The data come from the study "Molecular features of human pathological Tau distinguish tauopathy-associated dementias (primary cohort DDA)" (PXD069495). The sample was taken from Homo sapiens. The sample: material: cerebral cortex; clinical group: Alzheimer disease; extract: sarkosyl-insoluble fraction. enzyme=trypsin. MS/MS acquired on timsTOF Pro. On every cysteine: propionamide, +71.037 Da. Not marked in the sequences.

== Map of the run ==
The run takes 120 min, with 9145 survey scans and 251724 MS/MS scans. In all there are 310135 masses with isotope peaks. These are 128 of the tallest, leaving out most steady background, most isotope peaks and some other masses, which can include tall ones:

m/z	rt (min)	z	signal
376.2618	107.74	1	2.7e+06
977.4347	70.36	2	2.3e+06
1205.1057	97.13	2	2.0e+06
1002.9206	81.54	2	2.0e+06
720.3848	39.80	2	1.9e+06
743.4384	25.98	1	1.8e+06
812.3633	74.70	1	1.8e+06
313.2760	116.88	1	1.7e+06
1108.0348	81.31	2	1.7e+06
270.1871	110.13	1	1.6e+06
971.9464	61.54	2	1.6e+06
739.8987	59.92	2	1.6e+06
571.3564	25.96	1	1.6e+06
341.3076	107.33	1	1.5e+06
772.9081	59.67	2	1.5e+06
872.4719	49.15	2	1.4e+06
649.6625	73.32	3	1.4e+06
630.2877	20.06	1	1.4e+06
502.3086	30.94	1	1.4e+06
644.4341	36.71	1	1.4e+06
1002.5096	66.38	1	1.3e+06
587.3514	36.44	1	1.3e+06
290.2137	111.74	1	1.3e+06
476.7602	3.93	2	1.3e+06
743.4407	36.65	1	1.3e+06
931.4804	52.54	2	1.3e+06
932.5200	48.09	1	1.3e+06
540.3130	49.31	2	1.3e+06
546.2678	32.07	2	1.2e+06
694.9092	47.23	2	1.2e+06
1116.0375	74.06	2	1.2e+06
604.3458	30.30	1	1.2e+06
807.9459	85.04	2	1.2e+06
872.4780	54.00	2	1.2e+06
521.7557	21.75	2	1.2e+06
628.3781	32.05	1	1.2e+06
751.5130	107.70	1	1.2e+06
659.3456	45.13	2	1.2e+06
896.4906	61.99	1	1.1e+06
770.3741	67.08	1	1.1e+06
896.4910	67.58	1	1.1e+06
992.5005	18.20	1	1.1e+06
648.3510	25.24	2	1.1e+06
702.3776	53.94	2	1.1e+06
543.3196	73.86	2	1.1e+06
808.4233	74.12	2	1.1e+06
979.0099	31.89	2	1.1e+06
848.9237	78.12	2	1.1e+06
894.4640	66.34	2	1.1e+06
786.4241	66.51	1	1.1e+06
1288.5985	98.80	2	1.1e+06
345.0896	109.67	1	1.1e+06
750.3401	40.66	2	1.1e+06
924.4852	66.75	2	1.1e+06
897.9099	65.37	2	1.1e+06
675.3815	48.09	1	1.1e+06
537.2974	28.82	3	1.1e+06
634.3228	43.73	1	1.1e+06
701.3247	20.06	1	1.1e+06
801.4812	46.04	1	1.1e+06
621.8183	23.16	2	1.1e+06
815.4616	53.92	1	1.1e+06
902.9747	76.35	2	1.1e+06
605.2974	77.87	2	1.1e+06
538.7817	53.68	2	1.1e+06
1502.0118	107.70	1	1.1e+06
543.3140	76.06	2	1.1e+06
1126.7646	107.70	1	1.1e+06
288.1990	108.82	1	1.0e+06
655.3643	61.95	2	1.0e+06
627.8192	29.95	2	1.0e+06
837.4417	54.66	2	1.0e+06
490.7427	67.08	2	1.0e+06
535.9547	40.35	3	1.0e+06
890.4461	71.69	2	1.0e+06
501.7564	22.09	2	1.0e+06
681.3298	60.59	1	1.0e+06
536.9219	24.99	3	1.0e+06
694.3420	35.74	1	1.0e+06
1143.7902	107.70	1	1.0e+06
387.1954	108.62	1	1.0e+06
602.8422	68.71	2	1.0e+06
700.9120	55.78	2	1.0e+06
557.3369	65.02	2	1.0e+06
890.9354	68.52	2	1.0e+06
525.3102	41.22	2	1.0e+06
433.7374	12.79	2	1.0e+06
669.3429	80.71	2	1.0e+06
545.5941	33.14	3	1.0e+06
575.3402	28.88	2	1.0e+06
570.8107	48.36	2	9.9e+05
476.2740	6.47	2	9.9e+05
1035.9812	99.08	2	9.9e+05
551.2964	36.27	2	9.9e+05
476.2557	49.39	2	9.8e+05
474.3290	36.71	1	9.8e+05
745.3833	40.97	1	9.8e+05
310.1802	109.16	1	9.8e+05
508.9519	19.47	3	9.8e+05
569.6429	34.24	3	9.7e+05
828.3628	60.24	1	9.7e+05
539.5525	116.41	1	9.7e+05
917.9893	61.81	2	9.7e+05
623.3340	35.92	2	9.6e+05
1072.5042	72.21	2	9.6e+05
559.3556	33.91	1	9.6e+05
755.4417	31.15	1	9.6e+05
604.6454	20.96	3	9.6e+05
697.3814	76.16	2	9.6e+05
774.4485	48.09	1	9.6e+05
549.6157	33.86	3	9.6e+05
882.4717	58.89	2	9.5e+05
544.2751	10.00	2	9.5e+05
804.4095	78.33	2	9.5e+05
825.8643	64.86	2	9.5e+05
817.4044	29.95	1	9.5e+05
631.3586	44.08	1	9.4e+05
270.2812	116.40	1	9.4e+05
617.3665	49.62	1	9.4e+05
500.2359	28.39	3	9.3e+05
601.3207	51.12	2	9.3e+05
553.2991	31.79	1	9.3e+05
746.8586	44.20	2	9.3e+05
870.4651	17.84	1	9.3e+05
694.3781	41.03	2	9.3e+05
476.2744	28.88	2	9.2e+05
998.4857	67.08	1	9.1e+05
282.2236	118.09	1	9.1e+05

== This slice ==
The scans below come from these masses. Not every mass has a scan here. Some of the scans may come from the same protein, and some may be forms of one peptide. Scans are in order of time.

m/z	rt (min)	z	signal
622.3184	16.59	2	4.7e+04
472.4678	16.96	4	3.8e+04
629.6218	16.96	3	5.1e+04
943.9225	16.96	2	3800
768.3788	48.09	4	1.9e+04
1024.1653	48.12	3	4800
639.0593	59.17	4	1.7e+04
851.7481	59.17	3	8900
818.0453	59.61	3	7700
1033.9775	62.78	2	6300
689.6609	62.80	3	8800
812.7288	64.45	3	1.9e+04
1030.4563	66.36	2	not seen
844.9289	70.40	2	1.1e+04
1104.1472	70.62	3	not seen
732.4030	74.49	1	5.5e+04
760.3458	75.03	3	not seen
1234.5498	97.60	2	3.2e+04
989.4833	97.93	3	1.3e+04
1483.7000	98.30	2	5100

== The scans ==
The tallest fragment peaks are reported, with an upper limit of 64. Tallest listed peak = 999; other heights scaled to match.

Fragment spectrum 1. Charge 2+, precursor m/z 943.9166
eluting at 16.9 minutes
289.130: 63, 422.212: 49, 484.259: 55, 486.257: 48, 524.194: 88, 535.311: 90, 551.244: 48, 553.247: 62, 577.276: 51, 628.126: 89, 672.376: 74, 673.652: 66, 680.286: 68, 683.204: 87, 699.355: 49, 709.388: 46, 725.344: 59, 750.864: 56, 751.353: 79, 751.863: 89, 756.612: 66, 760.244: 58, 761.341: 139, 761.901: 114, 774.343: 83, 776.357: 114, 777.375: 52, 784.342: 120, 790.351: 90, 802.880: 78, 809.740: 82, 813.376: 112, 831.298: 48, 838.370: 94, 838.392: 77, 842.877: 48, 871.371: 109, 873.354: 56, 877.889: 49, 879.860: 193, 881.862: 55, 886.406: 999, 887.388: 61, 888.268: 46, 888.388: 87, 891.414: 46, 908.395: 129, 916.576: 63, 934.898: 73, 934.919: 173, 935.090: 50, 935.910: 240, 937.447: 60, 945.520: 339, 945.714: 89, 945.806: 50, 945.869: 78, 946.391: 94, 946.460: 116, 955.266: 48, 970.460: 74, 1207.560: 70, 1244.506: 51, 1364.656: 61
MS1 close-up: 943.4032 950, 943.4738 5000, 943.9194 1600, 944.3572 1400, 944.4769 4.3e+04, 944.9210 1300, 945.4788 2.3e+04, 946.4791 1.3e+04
Interpreted peaks: y3 at 422.212 | y4 at 551.244 | y6 at 776.357 | y9 at 1207.560 | y12^2 at 750.864 | y14^2 at 886.406 | b4 at 524.194 | b6 at 680.286 | y14-NH3^2 at 877.889 | precursor-H2O^2 at 934.919
Leading candidate: DPCHGVTCRPQETCK 0.99

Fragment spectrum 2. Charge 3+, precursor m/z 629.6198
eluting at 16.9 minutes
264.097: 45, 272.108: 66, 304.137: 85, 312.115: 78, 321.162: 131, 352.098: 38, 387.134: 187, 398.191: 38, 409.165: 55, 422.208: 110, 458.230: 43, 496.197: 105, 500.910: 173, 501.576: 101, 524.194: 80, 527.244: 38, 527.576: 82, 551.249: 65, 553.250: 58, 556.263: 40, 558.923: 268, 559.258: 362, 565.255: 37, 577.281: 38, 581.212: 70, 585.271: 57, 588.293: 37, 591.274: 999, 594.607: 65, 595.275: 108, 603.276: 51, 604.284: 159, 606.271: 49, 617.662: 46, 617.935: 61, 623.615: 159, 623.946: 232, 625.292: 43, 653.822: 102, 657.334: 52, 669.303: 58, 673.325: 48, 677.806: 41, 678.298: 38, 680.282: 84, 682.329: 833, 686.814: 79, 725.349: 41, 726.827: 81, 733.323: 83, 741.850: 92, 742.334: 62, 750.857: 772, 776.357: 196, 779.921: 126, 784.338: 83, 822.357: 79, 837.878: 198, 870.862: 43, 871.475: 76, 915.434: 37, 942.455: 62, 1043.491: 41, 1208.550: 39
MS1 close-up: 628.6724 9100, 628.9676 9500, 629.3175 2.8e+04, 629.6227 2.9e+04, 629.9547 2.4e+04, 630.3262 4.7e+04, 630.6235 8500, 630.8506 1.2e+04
The same neutral mass as scan 1, in a different charge state and at about the same time. The peaks in common include that scan's b4, b6, y3, y4, y6 and y12^2.
Interpreted peaks: y2 at 321.162 | y3 at 422.208 | y4 at 551.249 | y6 at 776.357 | y9^2 at 604.284 | y10^2 at 653.822 | y11^2 at 682.329 | y12^2 at 750.857 | y12^3 at 500.910 | y13^2 at 837.878 | y13^3 at 558.923 | y14^3 at 591.274 | b3 at 387.134 | b4 at 524.194 | b5 at 581.212 | b6 at 680.282 | b10 at 1208.550 | b12^2 at 733.323 | b14^2 at 870.862 | y2-NH3 at 304.137 | y7-NH3 at 915.434 | y7-NH3^2 at 458.230 | y9-H2O^2 at 595.275 | y11-H2O^2 at 673.325 | y12-H2O^2 at 741.850 | y12-NH3^2 at 742.334 | a4 at 496.197 | precursor-H2O^3 at 623.615 | precursor-NH3^3 at 623.946 | internal-PC at 272.108 | internal-CH at 312.115 | internal-PCH at 409.165 | internal-PCHGV at 565.255 | y13^3 M+1 at 559.258
Leading candidate: DPCHGVTCRPQETCK 0.99

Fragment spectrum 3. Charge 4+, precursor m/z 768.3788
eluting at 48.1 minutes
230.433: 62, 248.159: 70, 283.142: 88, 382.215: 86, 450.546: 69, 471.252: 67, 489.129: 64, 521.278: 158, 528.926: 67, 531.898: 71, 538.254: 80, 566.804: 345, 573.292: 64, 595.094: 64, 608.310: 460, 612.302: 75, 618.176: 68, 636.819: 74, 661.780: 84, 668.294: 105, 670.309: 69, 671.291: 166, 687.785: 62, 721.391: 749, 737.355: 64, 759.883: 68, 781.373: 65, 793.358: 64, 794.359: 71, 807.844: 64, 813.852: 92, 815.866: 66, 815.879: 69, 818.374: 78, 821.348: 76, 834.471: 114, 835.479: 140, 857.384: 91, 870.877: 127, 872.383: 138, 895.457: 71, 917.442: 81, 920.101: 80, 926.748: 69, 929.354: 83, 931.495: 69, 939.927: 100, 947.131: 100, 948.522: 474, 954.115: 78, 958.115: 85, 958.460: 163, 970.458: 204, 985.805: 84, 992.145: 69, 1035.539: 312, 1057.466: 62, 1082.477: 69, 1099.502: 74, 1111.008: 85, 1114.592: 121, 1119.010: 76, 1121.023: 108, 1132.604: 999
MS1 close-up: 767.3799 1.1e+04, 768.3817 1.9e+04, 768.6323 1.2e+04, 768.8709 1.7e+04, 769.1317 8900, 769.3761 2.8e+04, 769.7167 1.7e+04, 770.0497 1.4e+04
Interpreted peaks: y2 at 248.159 | y4 at 521.278 | y5 at 608.310 | y6 at 721.391 | y7 at 834.471 | y9 at 948.522 | y10 at 1035.539 | y11 at 1132.604 | y11^2 at 566.804 | y21^3 at 781.373 | y25^3 at 958.115 | b20^2 at 1119.010 | y9-NH3 at 931.495 | y11-H2O at 1114.592
Leading candidate: VVVCQEHSCKPGQVCQPSGGILSCVTK 0.90

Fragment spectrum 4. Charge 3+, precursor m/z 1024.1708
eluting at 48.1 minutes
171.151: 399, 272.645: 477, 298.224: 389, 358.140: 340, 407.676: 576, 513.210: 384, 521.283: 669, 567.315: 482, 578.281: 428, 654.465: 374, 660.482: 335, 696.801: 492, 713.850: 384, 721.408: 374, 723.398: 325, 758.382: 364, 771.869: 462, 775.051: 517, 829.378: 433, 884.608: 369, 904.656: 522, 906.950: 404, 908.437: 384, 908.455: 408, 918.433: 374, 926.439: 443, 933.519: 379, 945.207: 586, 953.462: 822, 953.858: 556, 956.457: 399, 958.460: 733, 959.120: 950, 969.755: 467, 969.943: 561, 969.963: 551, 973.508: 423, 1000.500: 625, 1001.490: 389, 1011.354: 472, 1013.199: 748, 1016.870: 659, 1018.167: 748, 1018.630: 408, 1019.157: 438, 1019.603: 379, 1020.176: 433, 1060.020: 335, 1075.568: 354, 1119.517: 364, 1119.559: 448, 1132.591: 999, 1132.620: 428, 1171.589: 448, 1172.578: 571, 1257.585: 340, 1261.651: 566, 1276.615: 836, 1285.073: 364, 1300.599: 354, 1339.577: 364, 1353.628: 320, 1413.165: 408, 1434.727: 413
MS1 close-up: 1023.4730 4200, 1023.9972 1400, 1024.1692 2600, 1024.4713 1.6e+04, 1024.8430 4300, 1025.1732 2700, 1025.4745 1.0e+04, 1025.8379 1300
The same neutral mass as scan 3, at another charge and at about the same time. Recurring here: that scan's y4, y6 and y11.
Interpreted peaks: y4 at 521.283 | y6 at 721.408 | y11 at 1132.620 | y13 at 1434.727 | y17^2 at 908.455 | y21^2 at 1171.589 | b8 at 953.462 | b16^2 at 969.963 | a2 at 171.151 | precursor-H2O^3 at 1018.167
Leading candidate: VVVCQEHSCKPGQVCQPSGGILSCVTK 0.60

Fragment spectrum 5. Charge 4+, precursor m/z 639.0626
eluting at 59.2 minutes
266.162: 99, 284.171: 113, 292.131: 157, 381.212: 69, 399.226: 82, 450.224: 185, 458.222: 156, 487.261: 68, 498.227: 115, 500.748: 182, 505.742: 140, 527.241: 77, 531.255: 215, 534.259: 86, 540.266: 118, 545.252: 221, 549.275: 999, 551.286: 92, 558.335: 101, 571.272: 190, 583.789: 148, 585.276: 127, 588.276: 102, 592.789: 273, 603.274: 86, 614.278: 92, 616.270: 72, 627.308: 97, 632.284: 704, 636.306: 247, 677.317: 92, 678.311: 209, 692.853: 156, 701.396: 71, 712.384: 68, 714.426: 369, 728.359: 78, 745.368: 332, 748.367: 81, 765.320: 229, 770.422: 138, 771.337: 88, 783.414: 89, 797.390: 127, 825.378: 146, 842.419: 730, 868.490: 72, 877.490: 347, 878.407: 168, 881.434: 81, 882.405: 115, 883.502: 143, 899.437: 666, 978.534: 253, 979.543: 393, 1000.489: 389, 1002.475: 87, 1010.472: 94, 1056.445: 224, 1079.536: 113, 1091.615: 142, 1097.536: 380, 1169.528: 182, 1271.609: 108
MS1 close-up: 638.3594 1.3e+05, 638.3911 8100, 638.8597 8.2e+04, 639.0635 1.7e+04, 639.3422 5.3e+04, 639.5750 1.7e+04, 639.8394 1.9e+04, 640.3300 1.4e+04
Interpreted peaks: y2 at 284.171 | y3 at 458.222 | y4 at 545.252 | y5 at 632.284 | y6 at 745.368 | y7 at 842.419 | y8 at 899.437 | y8^2 at 450.224 | y9 at 1000.489 | y9^2 at 500.748 | y10 at 1097.536 | y11^2 at 592.789 | y12 at 1271.609 | y12^2 at 636.306 | y13^2 at 692.853 | y21^3 at 797.390 | b2 at 292.131 | b4 at 549.275 | b5 at 678.311 | b6 at 825.378 | b8 at 1056.445 | b9 at 1169.528 | b9^2 at 585.276 | y2-H2O at 266.162 | y4-H2O at 527.241 | y5-H2O at 614.278 | y8-H2O at 881.434 | y8-NH3 at 882.405 | y10-H2O at 1079.536 | y10-H2O^2 at 540.266 | y11-H2O^2 at 583.789 | y12-H2O^2 at 627.308 | b4-H2O at 531.255 | internal-KEEF at 534.259
Leading candidate: YQKEEFCGLLSSPTGPLSSCHK 0.99
Likely also present: SPLTYGVGVLNR (2+, m/z 638.36): b4 at 399.226 | y5 at 558.335 | y7 at 714.426 | y8 at 877.490 | y9 at 978.534 | y10 at 1091.615

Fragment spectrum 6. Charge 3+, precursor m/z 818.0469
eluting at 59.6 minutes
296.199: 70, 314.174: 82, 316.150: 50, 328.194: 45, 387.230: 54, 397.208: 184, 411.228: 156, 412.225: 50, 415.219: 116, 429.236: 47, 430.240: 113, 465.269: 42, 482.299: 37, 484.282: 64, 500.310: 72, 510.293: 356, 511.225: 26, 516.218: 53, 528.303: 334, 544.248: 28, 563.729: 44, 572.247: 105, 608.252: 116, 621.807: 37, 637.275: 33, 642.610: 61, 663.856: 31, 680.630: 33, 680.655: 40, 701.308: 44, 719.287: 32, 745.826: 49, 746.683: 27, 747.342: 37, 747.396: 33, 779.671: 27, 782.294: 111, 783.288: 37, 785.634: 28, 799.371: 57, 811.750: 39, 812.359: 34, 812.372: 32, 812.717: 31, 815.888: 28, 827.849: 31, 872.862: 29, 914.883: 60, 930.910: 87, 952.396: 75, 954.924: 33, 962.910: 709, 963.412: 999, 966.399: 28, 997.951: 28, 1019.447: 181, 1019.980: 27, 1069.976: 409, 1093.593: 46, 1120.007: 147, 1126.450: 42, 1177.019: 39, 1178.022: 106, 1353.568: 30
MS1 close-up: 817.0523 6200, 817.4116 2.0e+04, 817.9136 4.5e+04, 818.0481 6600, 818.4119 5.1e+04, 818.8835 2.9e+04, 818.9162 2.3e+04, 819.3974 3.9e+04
Interpreted peaks: y5 at 608.252 | y6 at 782.294 | y8 at 952.396 | y9 at 1126.450 | y9^2 at 563.729 | y12 at 1353.568 | y13^2 at 745.826 | y17^2 at 962.910 | y18^2 at 1019.447 | y19^2 at 1069.976 | y21^2 at 1177.019 | b3 at 314.174 | b4 at 415.219 | b5 at 528.303 | y5-CH4SO at 544.248 | y17-CH4SO^2 at 930.910 | b4-H2O at 397.208 | b5-H2O at 510.293 | a5 at 500.310 | precursor-NH3^3 at 812.359 | internal-DVT at 316.150 | internal-DVTL at 429.236 | internal-PSSYH at 572.247 | y17^2 M+1 at 963.412
Leading candidate: VDVTLPSSYHGAVCGLCGNM(+15.99)DR 0.90

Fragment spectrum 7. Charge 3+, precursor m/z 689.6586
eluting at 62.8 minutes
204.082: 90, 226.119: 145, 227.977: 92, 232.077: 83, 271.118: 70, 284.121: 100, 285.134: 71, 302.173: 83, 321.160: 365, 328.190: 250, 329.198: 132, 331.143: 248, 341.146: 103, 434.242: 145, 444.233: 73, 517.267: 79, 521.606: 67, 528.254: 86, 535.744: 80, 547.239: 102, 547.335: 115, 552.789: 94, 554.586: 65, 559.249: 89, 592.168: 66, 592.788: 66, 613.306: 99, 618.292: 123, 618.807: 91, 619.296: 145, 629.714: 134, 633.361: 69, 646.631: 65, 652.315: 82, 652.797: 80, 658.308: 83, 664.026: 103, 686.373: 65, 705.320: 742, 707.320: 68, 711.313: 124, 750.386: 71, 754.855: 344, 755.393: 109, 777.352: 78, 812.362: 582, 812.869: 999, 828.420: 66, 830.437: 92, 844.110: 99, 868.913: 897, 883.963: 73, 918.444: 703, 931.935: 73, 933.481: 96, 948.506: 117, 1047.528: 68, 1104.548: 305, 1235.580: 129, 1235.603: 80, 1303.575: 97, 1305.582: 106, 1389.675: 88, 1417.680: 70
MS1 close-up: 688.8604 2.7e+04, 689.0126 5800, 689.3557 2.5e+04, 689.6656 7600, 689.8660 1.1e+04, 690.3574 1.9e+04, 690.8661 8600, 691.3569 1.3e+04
Interpreted peaks: y2 at 321.160 | y3 at 434.242 | y4 at 547.335 | y7 at 933.481 | y9 at 1047.528 | y10 at 1104.548 | y11 at 1235.580 | y11^2 at 618.292 | y12^2 at 705.320 | y13^2 at 754.855 | y14^2 at 812.362 | y15^2 at 868.913 | y16^2 at 918.444 | b2 at 232.077 | b3 at 331.143 | b4 at 444.233 | b5 at 559.249 | a2 at 204.082 | y14^2 M+1 at 812.869
Leading candidate: GCVLDVCMGGGDRDILCK 0.99

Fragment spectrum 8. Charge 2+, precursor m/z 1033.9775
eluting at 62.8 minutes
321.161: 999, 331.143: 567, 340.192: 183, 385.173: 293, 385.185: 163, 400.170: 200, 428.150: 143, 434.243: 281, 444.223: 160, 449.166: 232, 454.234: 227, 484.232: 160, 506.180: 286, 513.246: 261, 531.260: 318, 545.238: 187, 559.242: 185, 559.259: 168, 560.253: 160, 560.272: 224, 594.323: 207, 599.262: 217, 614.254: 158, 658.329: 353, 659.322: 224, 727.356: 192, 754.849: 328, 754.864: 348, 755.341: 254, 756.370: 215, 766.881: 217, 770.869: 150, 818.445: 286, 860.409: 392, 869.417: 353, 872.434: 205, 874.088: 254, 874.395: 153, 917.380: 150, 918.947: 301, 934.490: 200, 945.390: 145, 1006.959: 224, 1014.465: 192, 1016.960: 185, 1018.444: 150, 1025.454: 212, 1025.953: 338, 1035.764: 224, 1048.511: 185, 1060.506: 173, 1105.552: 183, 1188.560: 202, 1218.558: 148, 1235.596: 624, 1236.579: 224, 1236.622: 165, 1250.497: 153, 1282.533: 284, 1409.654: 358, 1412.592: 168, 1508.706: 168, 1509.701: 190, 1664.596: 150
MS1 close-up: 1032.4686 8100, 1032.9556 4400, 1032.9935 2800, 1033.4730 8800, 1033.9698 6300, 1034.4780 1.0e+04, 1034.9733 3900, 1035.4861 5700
The same neutral mass as scan 7, at another charge and at about the same time. The peaks in common include that scan's b3, b4, b5, y2, y3, y11 and y13^2.
Interpreted peaks: y2 at 321.161 | y3 at 434.243 | y6 at 818.445 | y11 at 1235.596 | y12 at 1409.654 | y13 at 1508.706 | y13^2 at 754.849 | b3 at 331.143 | b4 at 444.223 | b5 at 559.259 | b6 at 658.329 | y11-NH3 at 1218.558 | y15-NH3^2 at 860.409 | b8-H2O at 945.390 | a5 at 531.260 | precursor-NH3^2 at 1025.454 | precursor-NH3^2 M+1 at 1025.953 | y13 M+1 at 1509.701
Leading candidate: GCVLDVCMGGGDRDILCK 0.90

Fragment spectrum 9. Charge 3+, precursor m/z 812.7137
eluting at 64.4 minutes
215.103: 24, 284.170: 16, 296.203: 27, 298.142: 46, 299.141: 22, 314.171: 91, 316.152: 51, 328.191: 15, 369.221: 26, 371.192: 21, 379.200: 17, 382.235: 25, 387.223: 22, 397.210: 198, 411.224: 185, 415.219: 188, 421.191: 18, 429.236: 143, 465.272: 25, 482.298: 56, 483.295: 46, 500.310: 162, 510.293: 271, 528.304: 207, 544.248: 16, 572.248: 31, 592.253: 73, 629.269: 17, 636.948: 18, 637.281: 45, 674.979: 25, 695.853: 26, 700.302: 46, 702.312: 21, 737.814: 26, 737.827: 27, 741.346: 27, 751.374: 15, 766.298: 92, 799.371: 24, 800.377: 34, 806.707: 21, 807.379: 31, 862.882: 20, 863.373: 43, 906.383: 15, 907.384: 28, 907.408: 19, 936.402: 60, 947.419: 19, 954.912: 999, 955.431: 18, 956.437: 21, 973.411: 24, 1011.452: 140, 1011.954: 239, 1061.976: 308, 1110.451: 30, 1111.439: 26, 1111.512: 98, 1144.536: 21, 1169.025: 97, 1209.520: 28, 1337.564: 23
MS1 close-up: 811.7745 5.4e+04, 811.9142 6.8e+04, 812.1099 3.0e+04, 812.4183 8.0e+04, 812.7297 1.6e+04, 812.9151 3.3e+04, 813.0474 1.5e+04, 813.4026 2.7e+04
Against scan 6, this peptide measures about 16.00 Da lighter. Shared peaks include that scan's b3, b4 and b5. Moved by the same mass, divided by the ion's charge: that scan's y5 to 592.253, y6 to 766.298, y8 to 936.402, y9 to 1110.451, y13^2 to 737.827.
Interpreted peaks: y3 at 421.191 | y5 at 592.253 | y6 at 766.298 | y8 at 936.402 | y9 at 1110.451 | y10 at 1209.520 | y13^2 at 737.827 | y16^2 at 906.383 | y17^2 at 954.912 | y18^2 at 1011.452 | y19^2 at 1061.976 | y20^2 at 1111.512 | y20^3 at 741.346 | y21^2 at 1169.025 | b2 at 215.103 | b3 at 314.171 | b4 at 415.219 | b5 at 528.304 | b4-H2O at 397.210 | b5-H2O at 510.293 | a4 at 387.223 | a5 at 500.310 | precursor-H2O^3 at 806.707 | internal-DVT-H2O at 298.142 | internal-DVT at 316.152 | internal-DVTL at 429.236 | internal-PSSYH at 572.248 | internal-PSSYHG at 629.269 | y18^2 M+1 at 1011.954
Leading candidate: VDVTLPSSYHGAVCGLCGNMDR 0.99

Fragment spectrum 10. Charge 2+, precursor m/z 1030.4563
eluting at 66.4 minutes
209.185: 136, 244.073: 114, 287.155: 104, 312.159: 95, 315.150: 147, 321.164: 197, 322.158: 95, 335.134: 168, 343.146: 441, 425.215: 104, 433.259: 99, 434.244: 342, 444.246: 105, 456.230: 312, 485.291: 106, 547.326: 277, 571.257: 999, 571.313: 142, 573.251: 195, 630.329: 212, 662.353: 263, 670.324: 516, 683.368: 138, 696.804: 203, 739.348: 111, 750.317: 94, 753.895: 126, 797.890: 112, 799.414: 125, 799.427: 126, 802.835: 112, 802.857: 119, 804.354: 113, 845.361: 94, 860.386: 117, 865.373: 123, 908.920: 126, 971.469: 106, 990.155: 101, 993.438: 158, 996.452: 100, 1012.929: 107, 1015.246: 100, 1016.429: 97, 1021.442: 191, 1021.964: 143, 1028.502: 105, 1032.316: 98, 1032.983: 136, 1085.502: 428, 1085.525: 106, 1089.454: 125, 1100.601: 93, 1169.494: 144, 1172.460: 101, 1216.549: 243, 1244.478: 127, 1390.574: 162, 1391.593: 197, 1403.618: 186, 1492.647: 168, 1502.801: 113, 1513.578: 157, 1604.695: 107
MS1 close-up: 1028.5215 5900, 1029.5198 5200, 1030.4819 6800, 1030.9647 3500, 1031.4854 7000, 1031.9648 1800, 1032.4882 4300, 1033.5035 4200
Interpreted peaks: no ion series assigned
Leading candidate: no peptide assigned

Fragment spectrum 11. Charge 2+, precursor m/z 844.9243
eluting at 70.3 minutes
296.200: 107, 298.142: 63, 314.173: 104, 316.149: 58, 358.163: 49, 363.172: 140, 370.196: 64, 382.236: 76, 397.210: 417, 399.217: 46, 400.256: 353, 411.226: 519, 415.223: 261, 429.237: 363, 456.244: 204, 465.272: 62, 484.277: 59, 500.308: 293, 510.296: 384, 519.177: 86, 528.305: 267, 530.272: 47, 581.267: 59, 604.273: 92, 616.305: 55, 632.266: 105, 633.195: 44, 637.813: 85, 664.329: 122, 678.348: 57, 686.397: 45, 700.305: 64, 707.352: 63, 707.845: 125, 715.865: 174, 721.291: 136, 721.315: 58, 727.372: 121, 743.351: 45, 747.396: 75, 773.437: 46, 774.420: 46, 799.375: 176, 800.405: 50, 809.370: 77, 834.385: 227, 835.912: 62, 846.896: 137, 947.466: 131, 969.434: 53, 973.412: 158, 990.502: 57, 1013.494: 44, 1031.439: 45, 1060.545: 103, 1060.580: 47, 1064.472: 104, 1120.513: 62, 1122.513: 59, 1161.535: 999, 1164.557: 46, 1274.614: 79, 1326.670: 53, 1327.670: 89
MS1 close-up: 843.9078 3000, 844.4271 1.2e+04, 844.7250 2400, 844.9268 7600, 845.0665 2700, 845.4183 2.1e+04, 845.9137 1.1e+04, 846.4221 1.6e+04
Against scan 9, this peptide measures about 747.29 Da lighter. The peaks in common include scan 9's b3, b4 and b5. Moved by the same mass, divided by the ion's charge: scan 9's y9 to 363.172 (y3 here), y17^2 to 581.267 (y11^2 here), y18^2 to 637.813 (y12^2 here).
Interpreted peaks: y3 at 363.172 | y10 at 1064.472 | y11 at 1161.535 | y11^2 at 581.267 | y12 at 1274.614 | y12^2 at 637.813 | b3 at 314.173 | b4 at 415.223 | b5 at 528.305 | b13 at 1326.670 | b4-H2O at 397.210 | b5-H2O at 510.296 | a5 at 500.308 | precursor-H2O^2 at 835.912 | internal-DVT-H2O at 298.142 | internal-DVT at 316.149 | internal-DVTL at 429.237
Leading candidate: VDVTLPSSYHGAVCGL 0.75

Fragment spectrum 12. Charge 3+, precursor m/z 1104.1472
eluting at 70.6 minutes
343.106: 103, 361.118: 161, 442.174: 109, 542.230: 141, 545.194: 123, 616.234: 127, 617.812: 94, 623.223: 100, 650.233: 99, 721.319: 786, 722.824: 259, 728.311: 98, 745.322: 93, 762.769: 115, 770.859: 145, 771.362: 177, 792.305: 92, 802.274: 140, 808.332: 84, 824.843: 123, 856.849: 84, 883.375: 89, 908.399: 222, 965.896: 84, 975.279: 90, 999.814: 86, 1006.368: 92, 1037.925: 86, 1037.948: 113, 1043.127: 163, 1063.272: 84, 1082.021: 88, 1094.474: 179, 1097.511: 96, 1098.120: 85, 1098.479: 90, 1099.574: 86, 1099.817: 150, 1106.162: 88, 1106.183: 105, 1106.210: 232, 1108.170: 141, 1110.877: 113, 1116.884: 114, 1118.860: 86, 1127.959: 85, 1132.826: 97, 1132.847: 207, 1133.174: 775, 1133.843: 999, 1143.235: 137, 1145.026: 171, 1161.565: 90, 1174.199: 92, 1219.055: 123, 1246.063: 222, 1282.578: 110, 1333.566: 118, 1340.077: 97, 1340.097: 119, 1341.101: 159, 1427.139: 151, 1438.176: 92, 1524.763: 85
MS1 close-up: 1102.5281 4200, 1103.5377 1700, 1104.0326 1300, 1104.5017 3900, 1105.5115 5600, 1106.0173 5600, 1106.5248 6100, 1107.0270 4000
Interpreted peaks: y4 at 542.230 | y12^2 at 721.319 | y13^2 at 770.859 | y15^2 at 908.399 | y16^2 at 965.896 | y18^2 at 1037.948 | y19^2 at 1094.474 | y22^2 at 1246.063 | b3 at 361.118 | b3-H2O at 343.106 | b4-H2O at 442.174 | b7-H2O at 802.274 | b9-H2O at 1006.368 | precursor-H2O^3 at 1098.120 | precursor-NH3^3 at 1098.479 | y13^2 M+1 at 771.362
Leading candidate: EGCVCDAGFVLSGDTCVPVGQCGCLHDDR 0.90

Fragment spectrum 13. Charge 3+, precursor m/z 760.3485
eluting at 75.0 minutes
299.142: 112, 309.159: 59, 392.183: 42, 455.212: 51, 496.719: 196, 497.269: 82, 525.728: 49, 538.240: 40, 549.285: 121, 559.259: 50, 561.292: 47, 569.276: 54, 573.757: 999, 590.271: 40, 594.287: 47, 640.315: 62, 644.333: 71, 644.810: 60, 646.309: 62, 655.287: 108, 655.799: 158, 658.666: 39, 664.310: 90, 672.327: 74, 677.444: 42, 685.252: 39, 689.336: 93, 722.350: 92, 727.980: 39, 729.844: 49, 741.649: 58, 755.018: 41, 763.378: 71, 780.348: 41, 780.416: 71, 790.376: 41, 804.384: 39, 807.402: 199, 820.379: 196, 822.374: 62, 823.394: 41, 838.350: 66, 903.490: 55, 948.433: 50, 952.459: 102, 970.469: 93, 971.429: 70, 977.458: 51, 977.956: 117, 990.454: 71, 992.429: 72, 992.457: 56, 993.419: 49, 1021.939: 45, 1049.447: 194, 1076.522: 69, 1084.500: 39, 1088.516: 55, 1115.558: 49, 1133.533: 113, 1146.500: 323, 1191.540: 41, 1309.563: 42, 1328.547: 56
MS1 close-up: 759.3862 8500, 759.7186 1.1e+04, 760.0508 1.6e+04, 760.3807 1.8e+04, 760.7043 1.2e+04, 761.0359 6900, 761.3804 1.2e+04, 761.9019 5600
Interpreted peaks: y4 at 549.285 | y5 at 664.310 | y6 at 838.350 | y8 at 992.429 | y8^2 at 496.719 | y9 at 1049.447 | y10 at 1146.500 | y10^2 at 573.757 | y11 at 1309.563 | y11^2 at 655.287 | b5 at 594.287 | b6 at 722.350 | b7 at 823.394 | b8 at 970.469 | b9 at 1133.533 | b8-H2O at 952.459 | a2 at 299.142 | internal-PLGQT at 497.269
Leading candidate: YYPLGQTFYPGPGCDSLCR 0.99

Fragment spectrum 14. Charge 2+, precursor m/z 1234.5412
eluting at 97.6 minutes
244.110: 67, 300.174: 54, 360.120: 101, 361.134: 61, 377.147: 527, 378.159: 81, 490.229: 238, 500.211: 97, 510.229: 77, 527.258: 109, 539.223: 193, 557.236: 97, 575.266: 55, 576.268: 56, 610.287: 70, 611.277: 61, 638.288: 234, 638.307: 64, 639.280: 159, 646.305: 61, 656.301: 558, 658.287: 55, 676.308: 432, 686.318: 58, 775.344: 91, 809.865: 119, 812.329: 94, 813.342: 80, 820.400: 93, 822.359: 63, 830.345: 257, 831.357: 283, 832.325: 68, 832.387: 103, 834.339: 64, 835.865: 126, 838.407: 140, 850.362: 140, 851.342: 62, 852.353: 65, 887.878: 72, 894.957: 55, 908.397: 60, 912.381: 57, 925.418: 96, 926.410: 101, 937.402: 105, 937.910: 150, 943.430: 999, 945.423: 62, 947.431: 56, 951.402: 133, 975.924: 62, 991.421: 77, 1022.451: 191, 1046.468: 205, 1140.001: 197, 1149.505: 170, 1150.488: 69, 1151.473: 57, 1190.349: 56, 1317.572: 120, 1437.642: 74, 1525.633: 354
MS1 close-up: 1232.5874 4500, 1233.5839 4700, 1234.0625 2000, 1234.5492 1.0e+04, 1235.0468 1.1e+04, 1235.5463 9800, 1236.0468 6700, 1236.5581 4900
Interpreted peaks: y3 at 377.147 | y4 at 490.229 | y5 at 676.308 | y6 at 850.362 | y7 at 951.402 | y8 at 1022.451 | y9 at 1151.473 | y12 at 1525.633 | b5 at 500.211 | b6 at 557.236 | b7 at 656.301 | b8 at 830.345 | b9 at 943.430 | b12 at 1317.572 | y5-H2O at 658.287 | b6-H2O at 539.223 | b7-H2O at 638.288 | b7-NH3 at 639.280 | b8-H2O at 812.329 | b9-H2O at 925.418 | b9-NH3 at 926.410 | internal-WG at 244.110 | internal-CW at 361.134 | internal-TCWL at 575.266
Leading candidate: EQGGQGVCLPNYEATCWLWGD 0.99

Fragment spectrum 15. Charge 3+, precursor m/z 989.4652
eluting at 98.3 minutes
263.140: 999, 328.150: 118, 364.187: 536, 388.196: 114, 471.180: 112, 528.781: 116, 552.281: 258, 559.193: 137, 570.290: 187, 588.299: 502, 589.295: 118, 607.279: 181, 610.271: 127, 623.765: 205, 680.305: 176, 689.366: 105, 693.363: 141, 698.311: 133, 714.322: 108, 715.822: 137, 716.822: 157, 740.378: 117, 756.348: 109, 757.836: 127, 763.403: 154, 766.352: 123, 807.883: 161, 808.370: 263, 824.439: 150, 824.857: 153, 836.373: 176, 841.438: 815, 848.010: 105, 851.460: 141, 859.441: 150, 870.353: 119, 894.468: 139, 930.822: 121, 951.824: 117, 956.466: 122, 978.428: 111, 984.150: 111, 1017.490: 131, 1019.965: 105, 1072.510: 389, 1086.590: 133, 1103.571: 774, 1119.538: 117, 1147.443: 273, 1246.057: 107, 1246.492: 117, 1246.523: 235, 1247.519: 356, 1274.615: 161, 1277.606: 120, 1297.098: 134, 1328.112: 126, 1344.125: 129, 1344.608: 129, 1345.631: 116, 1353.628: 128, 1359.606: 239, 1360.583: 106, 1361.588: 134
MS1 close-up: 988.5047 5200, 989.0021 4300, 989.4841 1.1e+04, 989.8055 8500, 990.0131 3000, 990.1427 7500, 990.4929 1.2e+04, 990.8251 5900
Interpreted peaks: y2 at 263.140 | y3 at 364.187 | y7 at 763.403 | y11 at 1103.571 | y12 at 1277.606 | b7 at 870.353 | b9 at 1147.443 | b10 at 1246.523 | b11 at 1359.606 | internal-PGVSTQ at 570.290 | b10 M+1 at 1247.519
Leading candidate: FDFQGTCNYVLATTGCPGVSTQGLTPF 0.90

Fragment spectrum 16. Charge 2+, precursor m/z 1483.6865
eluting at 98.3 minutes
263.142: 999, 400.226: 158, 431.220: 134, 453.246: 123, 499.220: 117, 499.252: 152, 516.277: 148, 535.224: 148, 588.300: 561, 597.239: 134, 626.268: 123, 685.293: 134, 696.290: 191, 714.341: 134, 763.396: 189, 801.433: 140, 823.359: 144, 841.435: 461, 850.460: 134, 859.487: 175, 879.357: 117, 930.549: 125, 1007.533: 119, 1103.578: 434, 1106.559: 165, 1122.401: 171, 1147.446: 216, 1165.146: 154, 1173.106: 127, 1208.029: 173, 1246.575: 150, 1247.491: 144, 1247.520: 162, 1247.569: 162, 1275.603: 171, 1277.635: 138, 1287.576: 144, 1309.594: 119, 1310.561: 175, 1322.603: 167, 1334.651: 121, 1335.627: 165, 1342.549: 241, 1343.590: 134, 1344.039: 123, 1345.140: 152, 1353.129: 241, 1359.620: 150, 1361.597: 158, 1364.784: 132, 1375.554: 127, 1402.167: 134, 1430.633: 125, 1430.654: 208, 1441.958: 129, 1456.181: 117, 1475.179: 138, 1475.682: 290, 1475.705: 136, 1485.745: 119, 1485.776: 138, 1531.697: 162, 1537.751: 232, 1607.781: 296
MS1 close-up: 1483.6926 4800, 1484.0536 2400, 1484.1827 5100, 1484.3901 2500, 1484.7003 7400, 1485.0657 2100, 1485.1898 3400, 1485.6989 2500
Same neutral mass as scan 15, in a different charge state and at about the same time. Recurring here: that scan's b9, b11, y2, y7 and y11.
Interpreted peaks: y2 at 263.142 | y7 at 763.396 | y11 at 1103.578 | y12 at 1277.635 | y13 at 1334.651 | y16 at 1607.781 | b6 at 696.290 | b9 at 1147.446 | b11 at 1359.620 | b12 at 1430.633 | b13 at 1531.697 | y5-H2O at 516.277 | precursor-NH3^2 at 1475.179 | precursor-NH3^2 M+1 at 1475.682
Leading candidate: FDFQGTCNYVLATTGCPGVSTQGLTPF 0.90

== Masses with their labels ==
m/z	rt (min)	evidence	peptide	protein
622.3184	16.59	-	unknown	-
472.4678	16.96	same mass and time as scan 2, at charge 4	DPCHGVTCRPQETCK	FCGBP
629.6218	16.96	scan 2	DPCHGVTCRPQETCK	FCGBP
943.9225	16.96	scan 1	DPCHGVTCRPQETCK	FCGBP
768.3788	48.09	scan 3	VVVCQEHSCKPGQVCQPSGGILSCVTK	FCGBP
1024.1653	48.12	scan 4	VVVCQEHSCKPGQVCQPSGGILSCVTK (uncertain)	FCGBP, if the peptide is right
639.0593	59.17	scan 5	YQKEEFCGLLSSPTGPLSSCHK	FCGBP
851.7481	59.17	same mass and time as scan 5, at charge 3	YQKEEFCGLLSSPTGPLSSCHK	FCGBP
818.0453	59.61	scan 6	VDVTLPSSYHGAVCGLCGNM(+15.99)DR	FCGBP
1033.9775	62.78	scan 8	GCVLDVCMGGGDRDILCK	FCGBP
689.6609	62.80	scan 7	GCVLDVCMGGGDRDILCK	FCGBP
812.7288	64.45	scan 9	VDVTLPSSYHGAVCGLCGNMDR	FCGBP
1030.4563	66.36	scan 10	unknown	-
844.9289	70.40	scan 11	VDVTLPSSYHGAVCGL (uncertain)	FCGBP, if the peptide is right
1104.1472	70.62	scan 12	EGCVCDAGFVLSGDTCVPVGQCGCLHDDR	FCGBP
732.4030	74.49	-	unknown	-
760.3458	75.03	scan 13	YYPLGQTFYPGPGCDSLCR	FCGBP
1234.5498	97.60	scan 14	EQGGQGVCLPNYEATCWLWGD	FCGBP
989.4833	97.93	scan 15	FDFQGTCNYVLATTGCPGVSTQGLTPF	FCGBP
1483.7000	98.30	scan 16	FDFQGTCNYVLATTGCPGVSTQGLTPF	FCGBP

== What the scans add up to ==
- Scans 1, 2, 3, 5, 6, 7, 8, 9, 12, 13, 14, 15 and 16: 9 peptides of IgGFc-binding protein (FCGBP, Q9Y6R7). These scans cover residues 1455-1476, 1643-1678, 1689-1715, 1799-1820, 1904-1921, 2369-2416 and 4018-4044 of its 5405 residues. Scans 4 and 11 may belong here too.